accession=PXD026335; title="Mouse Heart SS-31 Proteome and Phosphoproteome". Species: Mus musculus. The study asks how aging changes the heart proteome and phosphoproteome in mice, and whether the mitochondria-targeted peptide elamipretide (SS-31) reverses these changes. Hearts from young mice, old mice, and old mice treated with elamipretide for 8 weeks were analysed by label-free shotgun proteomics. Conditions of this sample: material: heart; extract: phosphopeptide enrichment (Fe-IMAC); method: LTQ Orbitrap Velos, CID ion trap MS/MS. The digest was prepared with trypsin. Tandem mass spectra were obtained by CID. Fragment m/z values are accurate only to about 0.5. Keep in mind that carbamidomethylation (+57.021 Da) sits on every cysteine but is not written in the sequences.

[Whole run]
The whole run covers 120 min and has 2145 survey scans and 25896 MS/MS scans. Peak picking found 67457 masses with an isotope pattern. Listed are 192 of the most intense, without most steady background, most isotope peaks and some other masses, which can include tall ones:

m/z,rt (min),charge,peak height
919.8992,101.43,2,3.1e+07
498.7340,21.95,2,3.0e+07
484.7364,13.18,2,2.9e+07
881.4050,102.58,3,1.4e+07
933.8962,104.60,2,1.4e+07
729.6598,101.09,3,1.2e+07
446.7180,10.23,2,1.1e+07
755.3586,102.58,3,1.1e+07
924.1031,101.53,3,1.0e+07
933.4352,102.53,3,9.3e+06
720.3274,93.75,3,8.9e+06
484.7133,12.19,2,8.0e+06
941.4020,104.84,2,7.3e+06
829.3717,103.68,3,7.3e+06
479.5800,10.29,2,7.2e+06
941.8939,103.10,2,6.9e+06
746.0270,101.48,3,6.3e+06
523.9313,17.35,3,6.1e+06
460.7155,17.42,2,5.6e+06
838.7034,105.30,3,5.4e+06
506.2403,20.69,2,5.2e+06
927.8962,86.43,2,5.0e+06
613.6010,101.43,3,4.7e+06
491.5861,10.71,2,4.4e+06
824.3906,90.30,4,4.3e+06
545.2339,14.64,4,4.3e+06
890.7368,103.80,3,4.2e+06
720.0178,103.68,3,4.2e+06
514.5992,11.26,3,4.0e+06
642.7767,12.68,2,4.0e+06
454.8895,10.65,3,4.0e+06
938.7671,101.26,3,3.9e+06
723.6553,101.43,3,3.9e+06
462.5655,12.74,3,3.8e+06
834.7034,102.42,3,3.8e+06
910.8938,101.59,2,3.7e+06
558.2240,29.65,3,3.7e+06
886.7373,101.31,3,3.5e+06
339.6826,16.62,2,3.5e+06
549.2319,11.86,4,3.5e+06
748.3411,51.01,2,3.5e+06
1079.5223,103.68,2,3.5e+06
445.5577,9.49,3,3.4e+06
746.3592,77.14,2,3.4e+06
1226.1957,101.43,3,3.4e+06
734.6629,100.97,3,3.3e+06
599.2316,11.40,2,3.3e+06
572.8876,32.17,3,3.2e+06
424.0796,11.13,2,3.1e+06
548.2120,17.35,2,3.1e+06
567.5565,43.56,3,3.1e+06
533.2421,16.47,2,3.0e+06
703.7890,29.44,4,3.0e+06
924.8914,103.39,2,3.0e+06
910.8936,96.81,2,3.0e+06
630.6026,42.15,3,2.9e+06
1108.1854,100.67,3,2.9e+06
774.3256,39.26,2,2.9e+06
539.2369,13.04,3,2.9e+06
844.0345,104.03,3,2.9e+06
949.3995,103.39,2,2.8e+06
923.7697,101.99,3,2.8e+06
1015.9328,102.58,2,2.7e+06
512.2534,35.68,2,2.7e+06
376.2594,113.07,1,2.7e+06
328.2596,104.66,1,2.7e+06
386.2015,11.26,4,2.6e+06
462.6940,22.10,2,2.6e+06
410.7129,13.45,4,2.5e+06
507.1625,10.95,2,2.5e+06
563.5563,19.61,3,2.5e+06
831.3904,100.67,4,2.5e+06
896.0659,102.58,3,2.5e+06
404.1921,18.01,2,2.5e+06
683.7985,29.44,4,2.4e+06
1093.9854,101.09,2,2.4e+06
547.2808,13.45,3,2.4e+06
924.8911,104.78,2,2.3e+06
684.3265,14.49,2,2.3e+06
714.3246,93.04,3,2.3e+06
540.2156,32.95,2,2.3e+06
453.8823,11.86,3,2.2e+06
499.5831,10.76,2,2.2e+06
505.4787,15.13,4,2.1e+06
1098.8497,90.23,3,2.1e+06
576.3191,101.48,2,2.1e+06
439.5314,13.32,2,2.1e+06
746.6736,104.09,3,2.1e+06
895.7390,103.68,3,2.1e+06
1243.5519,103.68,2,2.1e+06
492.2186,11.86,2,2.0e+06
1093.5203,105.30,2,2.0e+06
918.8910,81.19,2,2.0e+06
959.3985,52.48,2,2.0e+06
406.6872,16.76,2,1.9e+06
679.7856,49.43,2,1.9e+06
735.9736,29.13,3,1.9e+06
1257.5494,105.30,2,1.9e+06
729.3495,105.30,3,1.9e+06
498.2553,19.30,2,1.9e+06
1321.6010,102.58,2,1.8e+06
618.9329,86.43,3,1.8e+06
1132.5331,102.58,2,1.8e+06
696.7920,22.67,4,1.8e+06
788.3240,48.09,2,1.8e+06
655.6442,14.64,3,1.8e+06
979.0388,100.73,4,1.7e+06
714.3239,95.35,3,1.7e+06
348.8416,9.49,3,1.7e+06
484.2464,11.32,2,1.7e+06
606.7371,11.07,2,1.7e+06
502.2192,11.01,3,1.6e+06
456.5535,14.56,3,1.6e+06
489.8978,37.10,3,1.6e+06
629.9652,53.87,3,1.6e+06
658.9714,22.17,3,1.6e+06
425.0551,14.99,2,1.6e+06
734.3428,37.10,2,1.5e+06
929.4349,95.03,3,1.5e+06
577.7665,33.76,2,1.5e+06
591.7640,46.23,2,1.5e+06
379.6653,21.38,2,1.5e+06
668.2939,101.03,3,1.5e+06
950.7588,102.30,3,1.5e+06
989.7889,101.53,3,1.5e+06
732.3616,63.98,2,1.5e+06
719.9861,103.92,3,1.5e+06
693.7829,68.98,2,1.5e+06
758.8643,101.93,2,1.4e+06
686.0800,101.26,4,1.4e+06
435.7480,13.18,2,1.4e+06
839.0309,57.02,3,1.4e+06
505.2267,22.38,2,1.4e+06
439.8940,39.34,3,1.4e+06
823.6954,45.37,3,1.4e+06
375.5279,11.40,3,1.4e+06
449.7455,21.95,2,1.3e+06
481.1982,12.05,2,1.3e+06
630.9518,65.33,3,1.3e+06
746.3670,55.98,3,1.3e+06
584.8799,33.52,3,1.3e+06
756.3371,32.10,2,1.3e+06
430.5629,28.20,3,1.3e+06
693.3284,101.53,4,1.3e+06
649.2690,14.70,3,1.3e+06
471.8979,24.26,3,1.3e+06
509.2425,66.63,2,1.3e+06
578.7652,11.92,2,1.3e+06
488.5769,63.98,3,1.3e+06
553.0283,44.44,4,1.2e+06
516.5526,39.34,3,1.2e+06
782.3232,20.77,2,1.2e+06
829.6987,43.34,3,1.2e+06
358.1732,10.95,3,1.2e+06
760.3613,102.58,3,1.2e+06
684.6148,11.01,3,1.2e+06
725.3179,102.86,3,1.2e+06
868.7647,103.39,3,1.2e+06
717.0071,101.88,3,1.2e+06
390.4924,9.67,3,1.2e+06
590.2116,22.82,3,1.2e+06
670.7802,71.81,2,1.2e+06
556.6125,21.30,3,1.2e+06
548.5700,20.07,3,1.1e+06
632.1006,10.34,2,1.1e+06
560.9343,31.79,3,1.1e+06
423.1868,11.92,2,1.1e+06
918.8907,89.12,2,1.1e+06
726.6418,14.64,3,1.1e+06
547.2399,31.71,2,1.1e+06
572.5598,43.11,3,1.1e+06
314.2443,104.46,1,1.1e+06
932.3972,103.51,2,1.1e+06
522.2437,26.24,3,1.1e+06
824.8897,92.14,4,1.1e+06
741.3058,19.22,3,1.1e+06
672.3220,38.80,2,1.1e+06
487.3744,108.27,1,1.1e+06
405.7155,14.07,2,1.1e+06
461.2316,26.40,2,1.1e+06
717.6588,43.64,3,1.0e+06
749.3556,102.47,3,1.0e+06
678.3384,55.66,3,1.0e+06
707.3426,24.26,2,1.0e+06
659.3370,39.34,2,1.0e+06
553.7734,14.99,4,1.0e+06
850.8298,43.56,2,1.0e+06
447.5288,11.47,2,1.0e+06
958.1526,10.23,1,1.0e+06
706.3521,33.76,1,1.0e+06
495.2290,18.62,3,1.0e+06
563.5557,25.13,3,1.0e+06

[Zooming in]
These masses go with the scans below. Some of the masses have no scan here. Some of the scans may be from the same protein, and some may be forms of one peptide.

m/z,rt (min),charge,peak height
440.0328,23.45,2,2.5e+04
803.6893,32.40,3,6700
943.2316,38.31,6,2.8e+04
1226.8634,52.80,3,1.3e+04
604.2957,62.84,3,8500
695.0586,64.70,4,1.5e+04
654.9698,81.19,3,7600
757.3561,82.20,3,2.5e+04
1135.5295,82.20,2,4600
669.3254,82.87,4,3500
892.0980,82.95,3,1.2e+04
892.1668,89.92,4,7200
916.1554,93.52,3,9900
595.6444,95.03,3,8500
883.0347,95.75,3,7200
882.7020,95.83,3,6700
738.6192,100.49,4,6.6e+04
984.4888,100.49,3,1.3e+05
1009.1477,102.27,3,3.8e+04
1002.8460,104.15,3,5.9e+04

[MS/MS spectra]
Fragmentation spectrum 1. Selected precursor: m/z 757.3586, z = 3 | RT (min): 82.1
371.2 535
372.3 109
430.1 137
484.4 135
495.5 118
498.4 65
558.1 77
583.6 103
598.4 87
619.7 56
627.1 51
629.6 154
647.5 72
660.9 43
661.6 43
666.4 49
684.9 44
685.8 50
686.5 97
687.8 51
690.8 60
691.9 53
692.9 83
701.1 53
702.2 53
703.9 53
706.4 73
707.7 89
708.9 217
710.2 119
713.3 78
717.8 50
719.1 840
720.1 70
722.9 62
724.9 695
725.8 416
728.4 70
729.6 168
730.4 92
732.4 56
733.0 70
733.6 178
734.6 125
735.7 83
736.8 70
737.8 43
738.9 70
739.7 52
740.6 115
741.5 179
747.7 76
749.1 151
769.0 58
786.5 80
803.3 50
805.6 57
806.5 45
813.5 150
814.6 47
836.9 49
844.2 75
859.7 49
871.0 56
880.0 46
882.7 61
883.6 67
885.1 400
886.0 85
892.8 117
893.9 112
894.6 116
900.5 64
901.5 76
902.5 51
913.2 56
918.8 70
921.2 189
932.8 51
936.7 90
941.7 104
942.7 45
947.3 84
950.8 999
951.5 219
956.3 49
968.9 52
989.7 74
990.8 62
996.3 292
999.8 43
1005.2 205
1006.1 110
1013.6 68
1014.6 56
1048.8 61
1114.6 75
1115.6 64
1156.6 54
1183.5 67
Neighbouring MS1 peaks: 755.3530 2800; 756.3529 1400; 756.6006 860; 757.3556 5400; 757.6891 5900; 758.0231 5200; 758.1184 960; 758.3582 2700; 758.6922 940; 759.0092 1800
Best match: TCPAPASGASLTS[Phospho]PSASYIPVR, probability 90%
Assignments: 371.2 -> y_3, 372.3 -> y_3 13C, 430.1 -> b_4, 484.4 -> y_4, 495.5 -> y_9^2+, 598.4 -> b_6, 629.6 -> y_11^2+, 647.5 -> y_5, 724.9 -> precursor-H3PO4^3+, 729.6 -> y_13^2+, 733.6 -> b_15^2+, 805.6 -> y_7, 813.5 -> b_9, 814.6 -> b_9 13C, 885.1 -> b_18-H2O^2+, 892.8 -> y_8, 900.5 -> b_10, 921.2 -> y_18^2+, 941.7 -> b_19-H2O^2+, 950.8 -> b_19^2+, 989.7 -> y_9, 1005.2 -> y_20^2+, 1013.6 -> b_11, 1114.6 -> b_12, 1115.6 -> b_12 13C, 1156.6 -> y_10

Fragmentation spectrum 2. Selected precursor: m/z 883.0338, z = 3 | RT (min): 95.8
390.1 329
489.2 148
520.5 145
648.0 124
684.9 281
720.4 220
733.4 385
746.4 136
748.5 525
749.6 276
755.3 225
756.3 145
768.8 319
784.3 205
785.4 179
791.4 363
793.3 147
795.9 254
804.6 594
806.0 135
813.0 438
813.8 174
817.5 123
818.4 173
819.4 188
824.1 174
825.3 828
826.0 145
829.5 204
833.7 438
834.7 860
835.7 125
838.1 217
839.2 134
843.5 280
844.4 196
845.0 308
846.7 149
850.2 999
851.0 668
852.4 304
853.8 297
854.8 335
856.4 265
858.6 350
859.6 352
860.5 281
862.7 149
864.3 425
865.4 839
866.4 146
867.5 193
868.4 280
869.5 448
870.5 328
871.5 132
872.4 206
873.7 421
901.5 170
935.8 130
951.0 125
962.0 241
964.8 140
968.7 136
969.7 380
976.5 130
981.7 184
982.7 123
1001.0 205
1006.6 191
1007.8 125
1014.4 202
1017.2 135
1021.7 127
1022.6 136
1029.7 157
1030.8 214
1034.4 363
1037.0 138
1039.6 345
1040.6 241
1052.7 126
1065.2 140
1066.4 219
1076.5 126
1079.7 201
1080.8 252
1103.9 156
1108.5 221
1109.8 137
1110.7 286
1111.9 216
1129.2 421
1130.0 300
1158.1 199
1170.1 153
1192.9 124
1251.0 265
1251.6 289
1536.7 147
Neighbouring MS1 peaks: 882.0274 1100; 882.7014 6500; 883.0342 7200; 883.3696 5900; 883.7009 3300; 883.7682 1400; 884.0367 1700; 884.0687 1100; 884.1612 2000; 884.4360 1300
Best match: TLTIS[Phospho]QCS[Phospho]LADDAAYQCVVGGEK via the M+1 peak, probability 45%; else TLT[Phospho]ISQCS[Phospho]LADDAAYQCVVGGEK via the M+1 peak, probability 20%; else T[Phospho]LTISQCS[Phospho]LADDAAYQCVVGGEK via the M+1 peak, probability 20%; else something else, probability 15%
The site of the modification is ambiguous.
Assignments for the first candidate: 390.1 -> y_4, 489.2 -> y_5, 520.5 -> y_9^2+, 733.4 -> b_12^2+, 748.5 -> y_7, 749.6 -> y_7 13C, 768.8 -> b_13^2+, 804.6 -> b_14^2+, 850.2 -> precursor-H3PO4^3+, 867.5 -> b_7-NH3, 962.0 -> y_17^2+, 1022.6 -> y_9-NH3, 1030.8 -> b_18-H3PO4^2+, 1039.6 -> y_9, 1040.6 -> y_9 13C, 1079.7 -> b_18^2+, 1109.8 -> y_19^2+, 1110.7 -> y_10, 1129.2 -> b_19^2+, 1536.7 -> b_13

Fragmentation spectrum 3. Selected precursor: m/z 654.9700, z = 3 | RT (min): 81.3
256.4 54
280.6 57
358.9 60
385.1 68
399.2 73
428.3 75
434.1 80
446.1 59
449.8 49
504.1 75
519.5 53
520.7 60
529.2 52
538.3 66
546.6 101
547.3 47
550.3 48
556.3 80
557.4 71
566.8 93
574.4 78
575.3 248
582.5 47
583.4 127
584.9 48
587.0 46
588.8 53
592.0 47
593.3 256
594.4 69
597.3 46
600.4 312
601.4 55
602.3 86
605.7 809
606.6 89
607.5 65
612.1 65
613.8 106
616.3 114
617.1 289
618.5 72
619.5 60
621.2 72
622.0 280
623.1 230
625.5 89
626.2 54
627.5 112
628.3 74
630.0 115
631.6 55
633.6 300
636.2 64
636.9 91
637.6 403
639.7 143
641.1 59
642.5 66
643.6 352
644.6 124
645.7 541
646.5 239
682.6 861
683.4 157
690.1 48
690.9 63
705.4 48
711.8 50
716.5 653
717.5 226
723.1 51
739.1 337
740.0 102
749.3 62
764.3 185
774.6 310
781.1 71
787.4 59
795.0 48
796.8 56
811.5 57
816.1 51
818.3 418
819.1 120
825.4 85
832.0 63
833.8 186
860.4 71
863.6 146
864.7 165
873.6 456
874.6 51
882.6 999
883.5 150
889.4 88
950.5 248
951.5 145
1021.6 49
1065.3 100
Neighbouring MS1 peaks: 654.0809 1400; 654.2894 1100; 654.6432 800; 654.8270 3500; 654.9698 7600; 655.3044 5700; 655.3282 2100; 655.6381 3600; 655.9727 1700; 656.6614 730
Best match: AQESALPS[Phospho]PIAFADGGHSK, probability 98%
Assignments: 428.3 -> y_4, 550.3 -> y_11^2+, 584.9 -> y_12-H3PO4^2+, 600.4 -> y_6 or b_6, 682.6 -> y_13^2+ or b_13^2+, 739.1 -> y_14^2+, 774.6 -> y_15^2+, 818.3 -> y_8 or y_16^2+, 833.8 -> y_17-H3PO4^2+, 882.6 -> y_17^2+, 889.4 -> y_9

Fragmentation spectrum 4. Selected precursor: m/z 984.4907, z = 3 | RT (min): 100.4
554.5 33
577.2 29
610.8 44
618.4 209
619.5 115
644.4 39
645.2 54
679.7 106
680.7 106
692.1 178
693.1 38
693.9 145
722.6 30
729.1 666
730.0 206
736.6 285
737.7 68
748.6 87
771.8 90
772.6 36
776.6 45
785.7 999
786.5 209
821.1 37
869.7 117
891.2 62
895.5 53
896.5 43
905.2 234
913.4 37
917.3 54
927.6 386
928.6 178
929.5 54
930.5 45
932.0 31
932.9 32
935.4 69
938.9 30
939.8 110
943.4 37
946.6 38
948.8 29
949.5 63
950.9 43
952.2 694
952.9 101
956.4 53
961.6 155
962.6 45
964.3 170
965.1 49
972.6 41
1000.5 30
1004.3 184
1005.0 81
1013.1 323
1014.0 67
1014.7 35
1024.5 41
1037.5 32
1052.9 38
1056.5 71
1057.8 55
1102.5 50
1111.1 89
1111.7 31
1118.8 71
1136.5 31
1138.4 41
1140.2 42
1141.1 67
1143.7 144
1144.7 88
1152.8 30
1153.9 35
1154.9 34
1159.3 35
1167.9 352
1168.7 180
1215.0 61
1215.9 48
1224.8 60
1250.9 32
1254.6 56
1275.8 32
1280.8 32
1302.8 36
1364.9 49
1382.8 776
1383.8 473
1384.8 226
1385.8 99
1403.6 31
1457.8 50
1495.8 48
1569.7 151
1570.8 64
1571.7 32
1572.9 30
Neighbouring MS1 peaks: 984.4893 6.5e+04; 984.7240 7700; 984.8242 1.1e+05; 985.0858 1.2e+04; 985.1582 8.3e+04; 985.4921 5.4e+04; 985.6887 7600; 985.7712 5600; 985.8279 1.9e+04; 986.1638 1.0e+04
Best match: RRGS[Phospho]GSVDETLFALPAASEPVIPSSAEK, probability 40%; else RRGSGSVDET[Phospho]LFALPAASEPVIPSSAEK, probability 30%; else RRGSGS[Phospho]VDETLFALPAASEPVIPSSAEK, probability 25%
The site of the modification is ambiguous.
Assignments for the first candidate: 618.4 -> y_6, 644.4 -> b_12-H3PO4^2+, 679.7 -> b_13-H3PO4^2+, 692.1 -> y_14^2+, 729.1 -> b_13^2+, 736.6 -> b_14-H3PO4^2+, 748.6 -> y_15^2+, 785.7 -> b_14^2+, 869.7 -> b_16^2+, 895.5 -> b_8, 905.2 -> b_17^2+ or y_18-H2O^2+, 927.6 -> y_9, 928.6 -> y_9 13C, 939.8 -> b_18-H2O^2+, 952.2 -> precursor-H3PO4^3+, 964.3 -> b_19-H3PO4^2+, 1004.3 -> b_19-H2O^2+, 1013.1 -> b_19^2+, 1024.5 -> b_9, 1056.5 -> y_10, 1111.1 -> b_21^2+, 1118.8 -> b_22-H3PO4^2+, 1143.7 -> y_11, 1144.7 -> y_11 13C, 1167.9 -> b_22^2+, 1382.8 -> y_14, 1383.8 -> y_14 13C, 1495.8 -> y_15, 1569.7 -> b_14, 1570.8 -> b_14 13C

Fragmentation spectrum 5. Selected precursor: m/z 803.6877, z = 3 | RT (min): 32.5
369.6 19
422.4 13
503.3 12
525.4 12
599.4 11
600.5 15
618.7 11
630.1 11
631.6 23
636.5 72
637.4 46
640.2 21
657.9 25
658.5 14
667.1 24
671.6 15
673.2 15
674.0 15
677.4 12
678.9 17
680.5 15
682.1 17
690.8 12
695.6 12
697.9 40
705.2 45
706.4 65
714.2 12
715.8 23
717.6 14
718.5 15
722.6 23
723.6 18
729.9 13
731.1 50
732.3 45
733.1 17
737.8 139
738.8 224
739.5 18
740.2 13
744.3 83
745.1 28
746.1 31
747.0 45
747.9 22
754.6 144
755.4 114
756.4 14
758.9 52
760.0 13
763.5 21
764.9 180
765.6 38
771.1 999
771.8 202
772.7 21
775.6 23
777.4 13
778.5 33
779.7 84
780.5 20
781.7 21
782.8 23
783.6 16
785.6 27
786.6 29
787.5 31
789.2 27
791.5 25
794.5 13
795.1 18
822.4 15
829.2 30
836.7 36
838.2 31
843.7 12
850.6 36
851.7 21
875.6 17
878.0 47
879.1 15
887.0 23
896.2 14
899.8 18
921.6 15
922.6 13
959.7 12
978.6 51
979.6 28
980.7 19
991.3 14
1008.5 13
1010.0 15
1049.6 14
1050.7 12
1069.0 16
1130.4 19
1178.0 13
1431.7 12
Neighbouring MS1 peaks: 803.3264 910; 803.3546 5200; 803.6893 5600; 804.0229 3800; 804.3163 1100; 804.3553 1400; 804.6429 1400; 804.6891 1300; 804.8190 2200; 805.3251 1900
Best match: S[Phospho]HS[Phospho]RQASTDAGTAGALTPQHVR via the M+1 peak, probability 45%; else S[Phospho]HSRQAS[Phospho]TDAGTAGALTPQHVR via the M+1 peak, probability 20%; else SHS[Phospho]RQAS[Phospho]TDAGTAGALTPQHVR via the M+1 peak, probability 15%; else something else, probability 20%
The site of the modification is ambiguous.
Assignments for the first candidate: 636.5 -> y_5, 640.2 -> y_13^2+, 667.1 -> b_13-H3PO4^2+, 731.1 -> b_15-H3PO4^2+, 737.8 -> y_6, 744.3 -> b_14^2+, 771.1 -> precursor-H3PO4^3+, 779.7 -> b_15^2+, 787.5 -> b_16-H3PO4^2+, 791.5 -> y_16^2+, 836.7 -> b_16^2+, 838.2 -> b_17-H3PO4^2+, 850.6 -> y_7, 851.7 -> y_7 13C, 978.6 -> y_9, 979.6 -> y_9 13C

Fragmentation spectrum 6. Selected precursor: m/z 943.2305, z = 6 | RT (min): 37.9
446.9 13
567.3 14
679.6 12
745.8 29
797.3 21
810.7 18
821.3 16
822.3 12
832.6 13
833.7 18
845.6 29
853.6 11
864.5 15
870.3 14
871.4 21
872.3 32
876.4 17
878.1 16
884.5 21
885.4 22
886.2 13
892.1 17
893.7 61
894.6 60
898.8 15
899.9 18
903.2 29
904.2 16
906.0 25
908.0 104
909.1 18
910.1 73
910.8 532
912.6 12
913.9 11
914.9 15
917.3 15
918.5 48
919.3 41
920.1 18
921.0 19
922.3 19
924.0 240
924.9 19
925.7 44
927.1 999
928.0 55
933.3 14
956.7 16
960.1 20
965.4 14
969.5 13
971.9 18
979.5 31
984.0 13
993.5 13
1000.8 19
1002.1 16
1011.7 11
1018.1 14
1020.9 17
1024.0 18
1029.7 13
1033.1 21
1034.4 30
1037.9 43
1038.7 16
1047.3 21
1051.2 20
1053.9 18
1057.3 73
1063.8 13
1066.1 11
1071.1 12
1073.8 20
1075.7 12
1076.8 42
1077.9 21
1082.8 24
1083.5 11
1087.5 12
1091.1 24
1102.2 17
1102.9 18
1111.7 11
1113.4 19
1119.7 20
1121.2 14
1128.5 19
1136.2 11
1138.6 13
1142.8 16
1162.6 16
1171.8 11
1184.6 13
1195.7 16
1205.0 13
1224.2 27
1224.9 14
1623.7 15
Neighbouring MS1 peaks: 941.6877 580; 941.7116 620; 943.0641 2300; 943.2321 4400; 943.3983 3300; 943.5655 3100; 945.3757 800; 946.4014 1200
Best match: unknown

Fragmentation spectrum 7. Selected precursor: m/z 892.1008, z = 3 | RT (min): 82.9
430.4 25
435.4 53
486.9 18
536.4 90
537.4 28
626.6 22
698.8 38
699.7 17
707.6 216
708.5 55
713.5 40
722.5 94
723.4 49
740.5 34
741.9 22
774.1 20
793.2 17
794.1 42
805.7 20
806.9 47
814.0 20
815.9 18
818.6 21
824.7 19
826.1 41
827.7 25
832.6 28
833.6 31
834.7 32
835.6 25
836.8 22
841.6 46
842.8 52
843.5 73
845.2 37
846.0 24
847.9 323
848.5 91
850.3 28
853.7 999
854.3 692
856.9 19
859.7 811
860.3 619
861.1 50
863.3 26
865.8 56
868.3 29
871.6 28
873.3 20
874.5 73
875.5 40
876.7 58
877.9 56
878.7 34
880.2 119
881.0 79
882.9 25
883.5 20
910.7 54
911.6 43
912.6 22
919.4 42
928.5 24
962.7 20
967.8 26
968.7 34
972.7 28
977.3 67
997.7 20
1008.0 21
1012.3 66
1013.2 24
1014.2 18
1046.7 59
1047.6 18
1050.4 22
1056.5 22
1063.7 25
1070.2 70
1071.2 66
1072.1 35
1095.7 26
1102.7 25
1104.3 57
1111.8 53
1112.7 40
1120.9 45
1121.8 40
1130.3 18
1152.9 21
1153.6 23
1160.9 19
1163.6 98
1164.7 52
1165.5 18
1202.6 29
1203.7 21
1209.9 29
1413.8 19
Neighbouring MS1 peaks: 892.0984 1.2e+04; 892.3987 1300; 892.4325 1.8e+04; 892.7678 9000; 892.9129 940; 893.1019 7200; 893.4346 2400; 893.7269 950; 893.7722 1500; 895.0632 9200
Best match: ATSRPINLGPSS[Phospho]PNTEIHWTPYR, probability 90%; else ATSRPINLGPS[Phospho]SPNTEIHWTPYR, probability 5%
The site of the modification is ambiguous.
Assignments for the first candidate: 435.4 -> y_3, 536.4 -> y_4, 537.4 -> y_4 13C, 707.6 -> y_11^2+, 722.5 -> y_5, 723.4 -> y_5 13C, 740.5 -> b_7, 841.6 -> y_6-H2O, 853.7 -> b_8, 910.7 -> b_9, 972.7 -> y_7, 1070.2 -> b_19^2+, 1163.6 -> b_12-H3PO4, 1164.7 -> b_12-H3PO4 13C, 1413.8 -> y_11

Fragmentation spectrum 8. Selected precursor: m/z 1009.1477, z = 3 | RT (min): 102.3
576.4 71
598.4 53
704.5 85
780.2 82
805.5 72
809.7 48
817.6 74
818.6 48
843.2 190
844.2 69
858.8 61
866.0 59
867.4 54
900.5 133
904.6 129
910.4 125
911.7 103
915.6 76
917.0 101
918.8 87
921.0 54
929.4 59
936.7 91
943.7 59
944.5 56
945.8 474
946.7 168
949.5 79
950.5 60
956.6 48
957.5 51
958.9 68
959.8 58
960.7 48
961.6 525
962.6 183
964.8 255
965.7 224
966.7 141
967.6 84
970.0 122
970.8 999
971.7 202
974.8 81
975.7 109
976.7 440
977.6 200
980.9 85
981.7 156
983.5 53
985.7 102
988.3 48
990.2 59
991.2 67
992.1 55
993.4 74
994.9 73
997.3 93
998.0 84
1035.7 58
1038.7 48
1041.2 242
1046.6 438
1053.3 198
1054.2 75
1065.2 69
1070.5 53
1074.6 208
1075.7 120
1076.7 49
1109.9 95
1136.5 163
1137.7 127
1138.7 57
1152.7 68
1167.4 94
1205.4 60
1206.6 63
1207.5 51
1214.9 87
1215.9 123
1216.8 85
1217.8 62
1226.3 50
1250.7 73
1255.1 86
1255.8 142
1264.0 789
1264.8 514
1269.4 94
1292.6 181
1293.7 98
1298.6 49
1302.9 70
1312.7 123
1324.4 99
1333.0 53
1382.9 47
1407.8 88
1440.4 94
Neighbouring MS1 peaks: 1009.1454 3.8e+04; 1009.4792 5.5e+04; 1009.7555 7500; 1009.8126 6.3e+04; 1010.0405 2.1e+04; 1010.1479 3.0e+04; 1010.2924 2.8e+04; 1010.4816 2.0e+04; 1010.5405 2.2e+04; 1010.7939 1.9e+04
Best match: TGSSS[Phospho]PPGGLSKPGSQLDSMLGSLQSDLNK, probability 55%; else TGS[Phospho]SSPPGGLSKPGSQLDSMLGSLQSDLNK, probability 15%; else T[Phospho]GSSSPPGGLSKPGSQLDSMLGSLQSDLNK, probability 15%; else TGSS[Phospho]SPPGGLSKPGSQLDSMLGSLQSDLNK, probability 15%
The site of the modification is ambiguous.
Assignments for the first candidate: 576.4 -> y_5, 867.4 -> b_18^2+, 904.6 -> y_8, 945.8 -> y_18^2+, 961.6 -> y_9, 962.6 -> y_9 13C, 976.7 -> precursor-H3PO4^3+, 1053.3 -> y_20^2+, 1074.6 -> y_10, 1075.7 -> y_10 13C, 1109.9 -> y_21^2+, 1136.5 -> b_12, 1137.7 -> b_12 13C, 1264.0 -> y_25^2+, 1269.4 -> b_26^2+, 1292.6 -> y_12, 1293.7 -> y_12 13C, 1407.8 -> y_13, 1440.4 -> b_29^2+

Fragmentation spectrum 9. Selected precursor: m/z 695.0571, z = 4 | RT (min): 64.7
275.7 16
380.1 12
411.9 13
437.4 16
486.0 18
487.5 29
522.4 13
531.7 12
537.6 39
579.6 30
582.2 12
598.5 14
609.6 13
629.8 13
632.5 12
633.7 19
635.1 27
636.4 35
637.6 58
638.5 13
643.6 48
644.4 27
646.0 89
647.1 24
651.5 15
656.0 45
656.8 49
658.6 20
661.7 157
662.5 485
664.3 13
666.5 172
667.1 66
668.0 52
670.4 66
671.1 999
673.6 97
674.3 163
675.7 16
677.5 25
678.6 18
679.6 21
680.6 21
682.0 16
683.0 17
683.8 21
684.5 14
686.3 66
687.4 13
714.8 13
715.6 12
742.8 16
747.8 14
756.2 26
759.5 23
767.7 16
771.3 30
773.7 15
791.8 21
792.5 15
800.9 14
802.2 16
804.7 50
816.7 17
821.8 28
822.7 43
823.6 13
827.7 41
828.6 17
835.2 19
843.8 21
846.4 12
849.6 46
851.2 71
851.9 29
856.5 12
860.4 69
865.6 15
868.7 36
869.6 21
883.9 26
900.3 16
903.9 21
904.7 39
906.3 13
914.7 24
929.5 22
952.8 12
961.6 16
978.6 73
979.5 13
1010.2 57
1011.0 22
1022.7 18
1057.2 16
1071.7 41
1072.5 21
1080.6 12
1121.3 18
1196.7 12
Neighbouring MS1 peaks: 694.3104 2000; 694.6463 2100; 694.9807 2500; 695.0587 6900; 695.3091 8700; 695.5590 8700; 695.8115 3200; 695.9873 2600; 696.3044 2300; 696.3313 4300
Best match: KAS[Phospho]TGPHPDAPEDAGADEEWVFDKK, probability 65%; else KAST[Phospho]GPHPDAPEDAGADEEWVFDKK, probability 30%
The site of the modification is ambiguous.
Assignments for the first candidate: 636.4 -> y_5, 643.6 -> b_13-H3PO4^2+, 662.5 -> y_11^2+, 673.6 -> y_18^3+, 759.5 -> b_7, 849.6 -> b_17^2+, 868.7 -> y_15^2+, 903.9 -> y_16^2+, 929.5 -> b_19-H3PO4^2+, 978.6 -> b_19^2+, 1010.2 -> y_18^2+

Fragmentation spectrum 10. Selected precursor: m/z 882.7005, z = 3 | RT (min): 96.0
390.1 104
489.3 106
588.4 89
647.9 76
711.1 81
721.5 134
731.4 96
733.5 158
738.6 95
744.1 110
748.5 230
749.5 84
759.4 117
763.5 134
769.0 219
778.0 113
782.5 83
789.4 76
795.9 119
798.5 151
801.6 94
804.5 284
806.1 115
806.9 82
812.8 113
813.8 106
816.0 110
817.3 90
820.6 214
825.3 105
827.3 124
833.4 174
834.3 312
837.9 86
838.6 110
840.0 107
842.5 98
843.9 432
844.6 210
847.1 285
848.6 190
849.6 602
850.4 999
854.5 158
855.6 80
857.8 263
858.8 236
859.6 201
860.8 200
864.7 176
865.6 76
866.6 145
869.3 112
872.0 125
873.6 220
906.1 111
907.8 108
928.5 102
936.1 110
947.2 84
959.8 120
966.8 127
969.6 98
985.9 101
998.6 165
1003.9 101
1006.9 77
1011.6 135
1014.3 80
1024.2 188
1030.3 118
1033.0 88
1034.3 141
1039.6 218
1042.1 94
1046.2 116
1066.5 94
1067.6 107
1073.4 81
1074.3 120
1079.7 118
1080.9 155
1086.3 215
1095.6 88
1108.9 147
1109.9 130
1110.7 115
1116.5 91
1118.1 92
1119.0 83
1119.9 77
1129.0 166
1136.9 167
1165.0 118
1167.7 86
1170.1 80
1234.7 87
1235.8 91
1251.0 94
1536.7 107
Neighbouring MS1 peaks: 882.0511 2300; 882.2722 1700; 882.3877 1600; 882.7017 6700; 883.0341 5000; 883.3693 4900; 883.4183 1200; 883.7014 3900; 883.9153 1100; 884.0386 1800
Best match: TLTIS[Phospho]QCS[Phospho]LADDAAYQCVVGGEK, probability 35%; else TLT[Phospho]IS[Phospho]QCSLADDAAYQCVVGGEK, probability 20%; else T[Phospho]LTIS[Phospho]QCSLADDAAYQCVVGGEK, probability 15%; else TLT[Phospho]ISQCS[Phospho]LADDAAYQCVVGGEK, probability 10%; else something else, probability 20%
The site of the modification is ambiguous.
Assignments for the first candidate: 390.1 -> y_4, 489.3 -> y_5, 588.4 -> y_6, 748.5 -> y_7, 749.5 -> y_7 13C, 769.0 -> b_13^2+, 789.4 -> y_15-H2O^2+, 798.5 -> y_15^2+, 804.5 -> b_14^2+, 850.4 -> precursor-H3PO4^3+, 1034.3 -> b_8-NH3, 1039.6 -> y_9, 1066.5 -> b_9-H3PO4, 1129.0 -> b_19^2+, 1536.7 -> b_13

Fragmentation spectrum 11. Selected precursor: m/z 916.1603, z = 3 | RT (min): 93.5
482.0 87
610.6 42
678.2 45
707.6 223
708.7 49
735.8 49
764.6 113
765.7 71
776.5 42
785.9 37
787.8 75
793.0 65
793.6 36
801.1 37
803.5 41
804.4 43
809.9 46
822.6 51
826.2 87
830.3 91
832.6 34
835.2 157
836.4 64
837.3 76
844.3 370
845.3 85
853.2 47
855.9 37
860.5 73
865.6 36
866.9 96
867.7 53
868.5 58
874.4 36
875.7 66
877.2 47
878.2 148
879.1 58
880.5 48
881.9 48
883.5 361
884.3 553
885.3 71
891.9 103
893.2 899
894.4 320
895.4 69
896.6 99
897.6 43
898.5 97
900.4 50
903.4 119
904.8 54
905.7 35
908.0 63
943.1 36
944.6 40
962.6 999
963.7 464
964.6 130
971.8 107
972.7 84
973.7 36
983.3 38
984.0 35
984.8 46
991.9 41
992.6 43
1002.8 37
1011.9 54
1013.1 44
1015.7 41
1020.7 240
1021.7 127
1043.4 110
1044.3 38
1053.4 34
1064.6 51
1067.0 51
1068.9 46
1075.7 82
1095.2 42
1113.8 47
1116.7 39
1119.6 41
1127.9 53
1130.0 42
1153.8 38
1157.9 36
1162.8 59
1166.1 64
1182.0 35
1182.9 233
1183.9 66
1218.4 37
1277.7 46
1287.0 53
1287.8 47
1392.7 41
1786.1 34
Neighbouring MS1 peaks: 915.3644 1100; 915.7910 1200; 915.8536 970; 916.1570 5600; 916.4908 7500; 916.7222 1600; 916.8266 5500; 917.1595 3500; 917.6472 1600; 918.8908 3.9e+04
Best match: SKS[Phospho]PPKVPIVIQDDSLPTGPPPQIR, probability 75%; else S[Phospho]KSPPKVPIVIQDDSLPTGPPPQIR, probability 25%
The site of the modification is ambiguous.
Assignments for the first candidate: 482.0 -> y_9^2+, 610.6 -> y_5, 707.6 -> y_6, 708.7 -> y_6 13C, 764.6 -> y_7, 765.7 -> y_7 13C, 793.0 -> b_14^2+, 803.5 -> b_8-H3PO4, 804.4 -> b_7, 844.3 -> b_16-H3PO4^2+, 865.6 -> y_8, 866.9 -> y_16^2+, 893.2 -> b_16^2+, 943.1 -> b_18-H3PO4^2+, 944.6 -> y_9-H2O, 962.6 -> y_9, 963.7 -> y_9 13C, 971.8 -> b_19-H3PO4^2+, 1015.7 -> b_10-H3PO4, 1020.7 -> b_19^2+, 1068.9 -> b_21-H3PO4^2+, 1075.7 -> y_10, 1113.8 -> b_10, 1162.8 -> y_11, 1182.9 -> y_22^2+, 1392.7 -> y_13

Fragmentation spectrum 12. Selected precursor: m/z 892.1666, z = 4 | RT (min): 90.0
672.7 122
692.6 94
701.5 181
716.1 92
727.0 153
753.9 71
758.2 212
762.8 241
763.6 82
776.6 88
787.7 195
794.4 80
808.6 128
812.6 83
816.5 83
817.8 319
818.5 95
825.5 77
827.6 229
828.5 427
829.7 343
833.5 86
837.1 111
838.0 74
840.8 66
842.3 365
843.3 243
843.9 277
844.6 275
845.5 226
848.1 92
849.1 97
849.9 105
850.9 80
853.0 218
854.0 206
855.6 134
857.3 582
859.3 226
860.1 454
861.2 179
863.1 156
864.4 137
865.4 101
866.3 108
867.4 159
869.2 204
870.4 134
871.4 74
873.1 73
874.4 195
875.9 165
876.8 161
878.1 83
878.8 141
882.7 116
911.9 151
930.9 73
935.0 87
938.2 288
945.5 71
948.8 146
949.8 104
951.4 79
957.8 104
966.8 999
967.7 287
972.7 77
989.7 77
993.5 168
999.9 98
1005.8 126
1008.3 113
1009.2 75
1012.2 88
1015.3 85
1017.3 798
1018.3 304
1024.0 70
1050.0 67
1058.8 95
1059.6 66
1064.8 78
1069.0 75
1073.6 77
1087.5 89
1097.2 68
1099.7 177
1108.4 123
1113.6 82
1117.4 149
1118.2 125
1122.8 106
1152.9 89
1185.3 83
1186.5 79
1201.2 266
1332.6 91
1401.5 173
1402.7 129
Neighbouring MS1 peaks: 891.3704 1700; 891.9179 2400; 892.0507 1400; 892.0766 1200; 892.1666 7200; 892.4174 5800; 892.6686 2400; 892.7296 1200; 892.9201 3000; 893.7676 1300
Best match: VEGDTCS[Phospho]LNEFSITGSTYAPIGEVQKDDKPVK via the M+1 peak, probability 40%; else VEGDT[Phospho]CSLN[Deamidated]EFSITGSTYAPIGEVQKDDKPVK, probability 25%; else VEGDT[Phospho]CSLNEFSITGSTYAPIGEVQKDDKPVK via the M+1 peak, probability 20%; else something else, probability 15%
Assignments for the first candidate: 930.9 -> b_17-H2O^2+, 938.2 -> y_17^2+, 966.8 -> y_18^2+, 972.7 -> b_18-H3PO4^2+, 1017.3 -> y_19^2+, 1064.8 -> y_20-H2O^2+, 1073.6 -> y_20^2+, 1087.5 -> b_10-H3PO4, 1117.4 -> y_21^2+, 1185.3 -> b_10, 1332.6 -> b_11, 1401.5 -> b_12-H2O, 1402.7 -> b_12-H2O 13C

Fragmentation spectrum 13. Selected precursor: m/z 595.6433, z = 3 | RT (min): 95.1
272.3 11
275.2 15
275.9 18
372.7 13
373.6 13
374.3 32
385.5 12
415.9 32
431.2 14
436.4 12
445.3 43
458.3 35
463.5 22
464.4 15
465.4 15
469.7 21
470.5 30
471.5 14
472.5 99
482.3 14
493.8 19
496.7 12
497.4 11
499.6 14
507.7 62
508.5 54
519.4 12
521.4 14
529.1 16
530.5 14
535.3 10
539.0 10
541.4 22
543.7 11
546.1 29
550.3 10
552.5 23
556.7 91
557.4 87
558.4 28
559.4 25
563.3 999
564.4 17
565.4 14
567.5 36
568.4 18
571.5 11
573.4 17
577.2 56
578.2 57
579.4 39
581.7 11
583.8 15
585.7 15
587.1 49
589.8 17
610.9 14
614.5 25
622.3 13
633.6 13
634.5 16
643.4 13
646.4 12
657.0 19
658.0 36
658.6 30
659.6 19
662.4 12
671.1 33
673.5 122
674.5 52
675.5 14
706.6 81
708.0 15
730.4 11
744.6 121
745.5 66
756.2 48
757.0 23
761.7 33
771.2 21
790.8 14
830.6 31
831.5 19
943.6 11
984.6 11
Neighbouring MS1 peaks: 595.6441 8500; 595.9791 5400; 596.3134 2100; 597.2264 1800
Best match: KLEVYQS[Phospho]IADLAVGAK, probability 99%
Assignments: 374.3 -> y_4, 415.9 -> b_7-H3PO4^2+, 445.3 -> y_5, 470.5 -> b_4, 472.5 -> b_8-H3PO4^2+, 541.4 -> y_6-NH3, 556.7 -> b_9^2+, 563.3 -> precursor-H3PO4^3+, 614.5 -> b_10^2+, 658.6 -> y_12^2+, 671.1 -> b_11^2+, 673.5 -> y_7, 674.5 -> y_7 13C, 706.6 -> b_12^2+, 744.6 -> y_8, 745.5 -> y_8 13C, 756.2 -> b_13^2+, 771.2 -> b_15-H3PO4^2+, 830.6 -> b_7-H3PO4, 831.5 -> b_7-H3PO4 13C

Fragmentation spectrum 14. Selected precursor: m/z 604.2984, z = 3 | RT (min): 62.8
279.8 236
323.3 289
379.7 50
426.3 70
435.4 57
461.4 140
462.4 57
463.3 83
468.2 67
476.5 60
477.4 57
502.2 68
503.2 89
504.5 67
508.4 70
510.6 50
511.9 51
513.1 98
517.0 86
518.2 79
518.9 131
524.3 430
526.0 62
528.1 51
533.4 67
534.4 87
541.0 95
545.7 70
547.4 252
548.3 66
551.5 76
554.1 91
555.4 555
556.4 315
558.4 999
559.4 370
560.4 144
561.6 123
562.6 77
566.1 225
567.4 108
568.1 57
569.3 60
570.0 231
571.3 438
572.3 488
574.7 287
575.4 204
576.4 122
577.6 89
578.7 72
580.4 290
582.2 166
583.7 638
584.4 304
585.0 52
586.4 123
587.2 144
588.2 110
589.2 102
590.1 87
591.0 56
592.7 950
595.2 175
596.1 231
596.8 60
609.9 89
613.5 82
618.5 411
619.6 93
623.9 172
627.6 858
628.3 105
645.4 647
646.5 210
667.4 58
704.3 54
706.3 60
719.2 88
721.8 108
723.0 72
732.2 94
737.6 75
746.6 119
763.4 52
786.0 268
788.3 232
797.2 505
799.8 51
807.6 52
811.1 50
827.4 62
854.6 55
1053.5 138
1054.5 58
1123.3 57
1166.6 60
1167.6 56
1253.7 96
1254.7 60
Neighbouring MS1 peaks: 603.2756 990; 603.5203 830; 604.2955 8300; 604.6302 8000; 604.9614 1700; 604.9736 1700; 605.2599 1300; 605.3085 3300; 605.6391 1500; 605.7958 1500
Best match: AFTGREFDELSPSAQR, probability 99%
Assignments: 279.8 -> y_5^2+, 323.3 -> y_6^2+, 461.4 -> y_4, 462.4 -> y_4 13C, 533.4 -> b_5, 558.4 -> y_5, 559.4 -> y_5 13C, 583.7 -> b_10^2+, 618.5 -> b_11-H2O^2+, 627.6 -> b_11^2+, 645.4 -> y_6, 646.5 -> y_6 13C, 746.6 -> y_13^2+, 797.2 -> y_14^2+, 1053.5 -> b_9, 1054.5 -> b_9 13C, 1166.6 -> b_10, 1167.6 -> b_10 13C, 1253.7 -> b_11, 1254.7 -> b_11 13C

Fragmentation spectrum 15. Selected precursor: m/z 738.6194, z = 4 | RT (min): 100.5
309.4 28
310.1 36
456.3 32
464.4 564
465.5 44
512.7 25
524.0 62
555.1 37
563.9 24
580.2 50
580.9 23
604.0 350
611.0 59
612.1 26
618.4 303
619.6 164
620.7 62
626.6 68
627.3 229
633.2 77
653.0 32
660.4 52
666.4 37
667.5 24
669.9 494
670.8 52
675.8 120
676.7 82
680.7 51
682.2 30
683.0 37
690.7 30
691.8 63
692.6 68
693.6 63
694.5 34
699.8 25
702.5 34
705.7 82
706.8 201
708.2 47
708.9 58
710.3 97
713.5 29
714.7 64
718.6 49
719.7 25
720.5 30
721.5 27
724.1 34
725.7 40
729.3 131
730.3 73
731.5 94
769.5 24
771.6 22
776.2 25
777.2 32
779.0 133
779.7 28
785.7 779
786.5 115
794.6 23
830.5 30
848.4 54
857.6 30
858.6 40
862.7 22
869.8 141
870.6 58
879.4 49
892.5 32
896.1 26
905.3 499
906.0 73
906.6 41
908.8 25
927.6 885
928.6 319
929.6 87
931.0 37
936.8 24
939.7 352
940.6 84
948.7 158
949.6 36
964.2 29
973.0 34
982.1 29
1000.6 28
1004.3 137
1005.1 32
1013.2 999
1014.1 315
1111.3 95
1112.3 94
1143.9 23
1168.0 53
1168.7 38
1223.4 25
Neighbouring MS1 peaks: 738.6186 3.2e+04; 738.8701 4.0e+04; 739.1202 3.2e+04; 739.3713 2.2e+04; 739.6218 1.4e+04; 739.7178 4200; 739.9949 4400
Best match: RRGSGS[Phospho]VDETLFALPAASEPVIPSSAEK, probability 35%; else RRGS[Phospho]GSVDETLFALPAASEPVIPSSAEK, probability 30%; else RRGSGSVDET[Phospho]LFALPAASEPVIPSSAEK, probability 30%
The site of the modification is ambiguous.
Assignments for the first candidate: 604.0 -> b_17^3+, 618.4 -> y_6, 675.8 -> b_19^3+ or b_20-H3PO4^3+, 729.3 -> b_13^2+, 731.5 -> y_7, 779.0 -> b_22^3+, 785.7 -> b_14^2+, 830.5 -> y_8, 869.8 -> b_16^2+, 905.3 -> b_17^2+, 927.6 -> y_9, 928.6 -> y_9 13C, 939.7 -> b_18-H2O^2+, 948.7 -> b_18^2+, 964.2 -> b_19-H3PO4^2+, 1004.3 -> b_19-H2O^2+, 1013.2 -> b_19^2+, 1111.3 -> b_21^2+

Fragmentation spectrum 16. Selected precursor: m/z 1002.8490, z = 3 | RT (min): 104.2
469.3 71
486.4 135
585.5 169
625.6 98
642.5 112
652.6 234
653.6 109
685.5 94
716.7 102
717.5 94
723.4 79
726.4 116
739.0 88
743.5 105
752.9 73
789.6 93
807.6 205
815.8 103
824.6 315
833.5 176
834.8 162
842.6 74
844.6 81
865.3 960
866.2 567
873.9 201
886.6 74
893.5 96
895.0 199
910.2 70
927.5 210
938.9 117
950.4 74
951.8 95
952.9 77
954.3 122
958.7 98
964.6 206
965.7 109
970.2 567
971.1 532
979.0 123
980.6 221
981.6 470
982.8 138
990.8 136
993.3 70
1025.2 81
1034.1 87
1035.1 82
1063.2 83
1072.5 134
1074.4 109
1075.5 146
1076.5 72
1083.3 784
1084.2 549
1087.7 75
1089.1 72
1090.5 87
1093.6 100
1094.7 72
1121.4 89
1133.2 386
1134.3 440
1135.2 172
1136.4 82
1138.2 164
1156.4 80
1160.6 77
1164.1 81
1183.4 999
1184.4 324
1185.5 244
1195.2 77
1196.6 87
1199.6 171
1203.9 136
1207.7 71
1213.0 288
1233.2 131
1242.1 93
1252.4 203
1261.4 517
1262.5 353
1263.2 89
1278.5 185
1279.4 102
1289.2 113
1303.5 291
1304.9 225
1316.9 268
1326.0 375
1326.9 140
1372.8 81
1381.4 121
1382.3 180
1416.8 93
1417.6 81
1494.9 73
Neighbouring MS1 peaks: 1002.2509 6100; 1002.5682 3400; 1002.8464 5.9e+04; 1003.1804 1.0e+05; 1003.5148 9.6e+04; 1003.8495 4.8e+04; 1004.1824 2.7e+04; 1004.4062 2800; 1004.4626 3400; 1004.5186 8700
Best match: NLEEGVTVS[Phospho]PGDPEAKPLIFTFVPTLR, probability 98%
Assignments: 486.4 -> y_4, 585.5 -> y_5, 642.5 -> b_6, 652.6 -> y_11^2+, 752.9 -> b_14^2+, 833.5 -> y_7, 842.6 -> b_8, 865.3 -> y_15^2+, 970.2 -> precursor-H3PO4^3+, 980.6 -> y_8, 1083.3 -> y_19^2+, 1087.7 -> b_20^2+, 1089.1 -> b_21-H3PO4^2+, 1093.6 -> y_9, 1094.7 -> y_9 13C, 1134.3 -> y_21-H3PO4^2+, 1138.2 -> b_21^2+, 1183.4 -> y_21^2+, 1261.4 -> y_23^2+ or b_23^2+, 1278.5 -> b_12, 1279.4 -> b_12 13C, 1326.0 -> y_24^2+, 1416.8 -> b_26^2+

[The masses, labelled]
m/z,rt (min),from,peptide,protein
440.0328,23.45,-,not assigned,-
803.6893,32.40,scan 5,S[Phospho]HS[Phospho]RQASTDAGTAGALTPQHVR via the M+1 peak (only a guess),"Yap1, if the peptide is right"
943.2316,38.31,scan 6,not assigned,-
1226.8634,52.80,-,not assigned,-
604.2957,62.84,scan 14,AFTGREFDELSPSAQR,Atp2a2
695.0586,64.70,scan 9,KAS[Phospho]TGPHPDAPEDAGADEEWVFDKK (site uncertain),Mybpc3
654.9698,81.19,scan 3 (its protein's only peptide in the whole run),AQESALPS[Phospho]PIAFADGGHSK,Ccdc141 (rests on one peptide)
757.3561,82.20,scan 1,TCPAPASGASLTS[Phospho]PSASYIPVR,Mlip
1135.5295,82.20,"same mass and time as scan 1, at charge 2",TCPAPASGASLTS[Phospho]PSASYIPVR,Mlip
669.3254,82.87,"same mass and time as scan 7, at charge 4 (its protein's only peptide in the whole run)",ATSRPINLGPSS[Phospho]PNTEIHWTPYR (site uncertain),Sorbs3 (rests on one peptide)
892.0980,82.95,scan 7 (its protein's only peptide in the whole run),ATSRPINLGPSS[Phospho]PNTEIHWTPYR (site uncertain),Sorbs3 (rests on one peptide)
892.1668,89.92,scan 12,VEGDTCS[Phospho]LNEFSITGSTYAPIGEVQKDDKPVK via the M+1 peak (modification uncertain),Atp2a2
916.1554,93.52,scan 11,SKS[Phospho]PPKVPIVIQDDSLPTGPPPQIR (site uncertain),Szrd1
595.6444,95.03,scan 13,KLEVYQS[Phospho]IADLAVGAK,Mybpc3
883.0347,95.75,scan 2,TLTIS[Phospho]QCS[Phospho]LADDAAYQCVVGGEK via the M+1 peak (only a guess),"Mybpc3, if the peptide is right"
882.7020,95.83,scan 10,TLTIS[Phospho]QCS[Phospho]LADDAAYQCVVGGEK (only a guess),"Mybpc3, if the peptide is right"
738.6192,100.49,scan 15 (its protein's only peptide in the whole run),RRGSGS[Phospho]VDETLFALPAASEPVIPSSAEK (site uncertain),Rtn4 (rests on one peptide)
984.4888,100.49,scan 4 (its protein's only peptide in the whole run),RRGS[Phospho]GSVDETLFALPAASEPVIPSSAEK (site uncertain),Rtn4 (rests on one peptide)
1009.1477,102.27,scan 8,TGSSS[Phospho]PPGGLSKPGSQLDSMLGSLQSDLNK (site uncertain),Pxn
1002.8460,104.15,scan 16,NLEEGVTVS[Phospho]PGDPEAKPLIFTFVPTLR,a variant or close relative of Mlip

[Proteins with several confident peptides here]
- Scans 1 and 16: 2 peptides of Muscular LMNA-interacting protein (Mlip, Q5FW52) or of its close relatives.
- Scans 9 and 13: 2 peptides of Myosin-binding protein C, cardiac-type (Mybpc3, Q3UIK0). These scans cover residues 548-563 and 696-720 of its 1278 residues. Scans 2 and 10 may belong here too.
- Scans 12 and 14: 2 peptides of Sarcoplasmic/endoplasmic reticulum calcium ATPase 2 (Atp2a2, O55143). These scans cover residues 372-403 and 651-666 of its 1044 residues.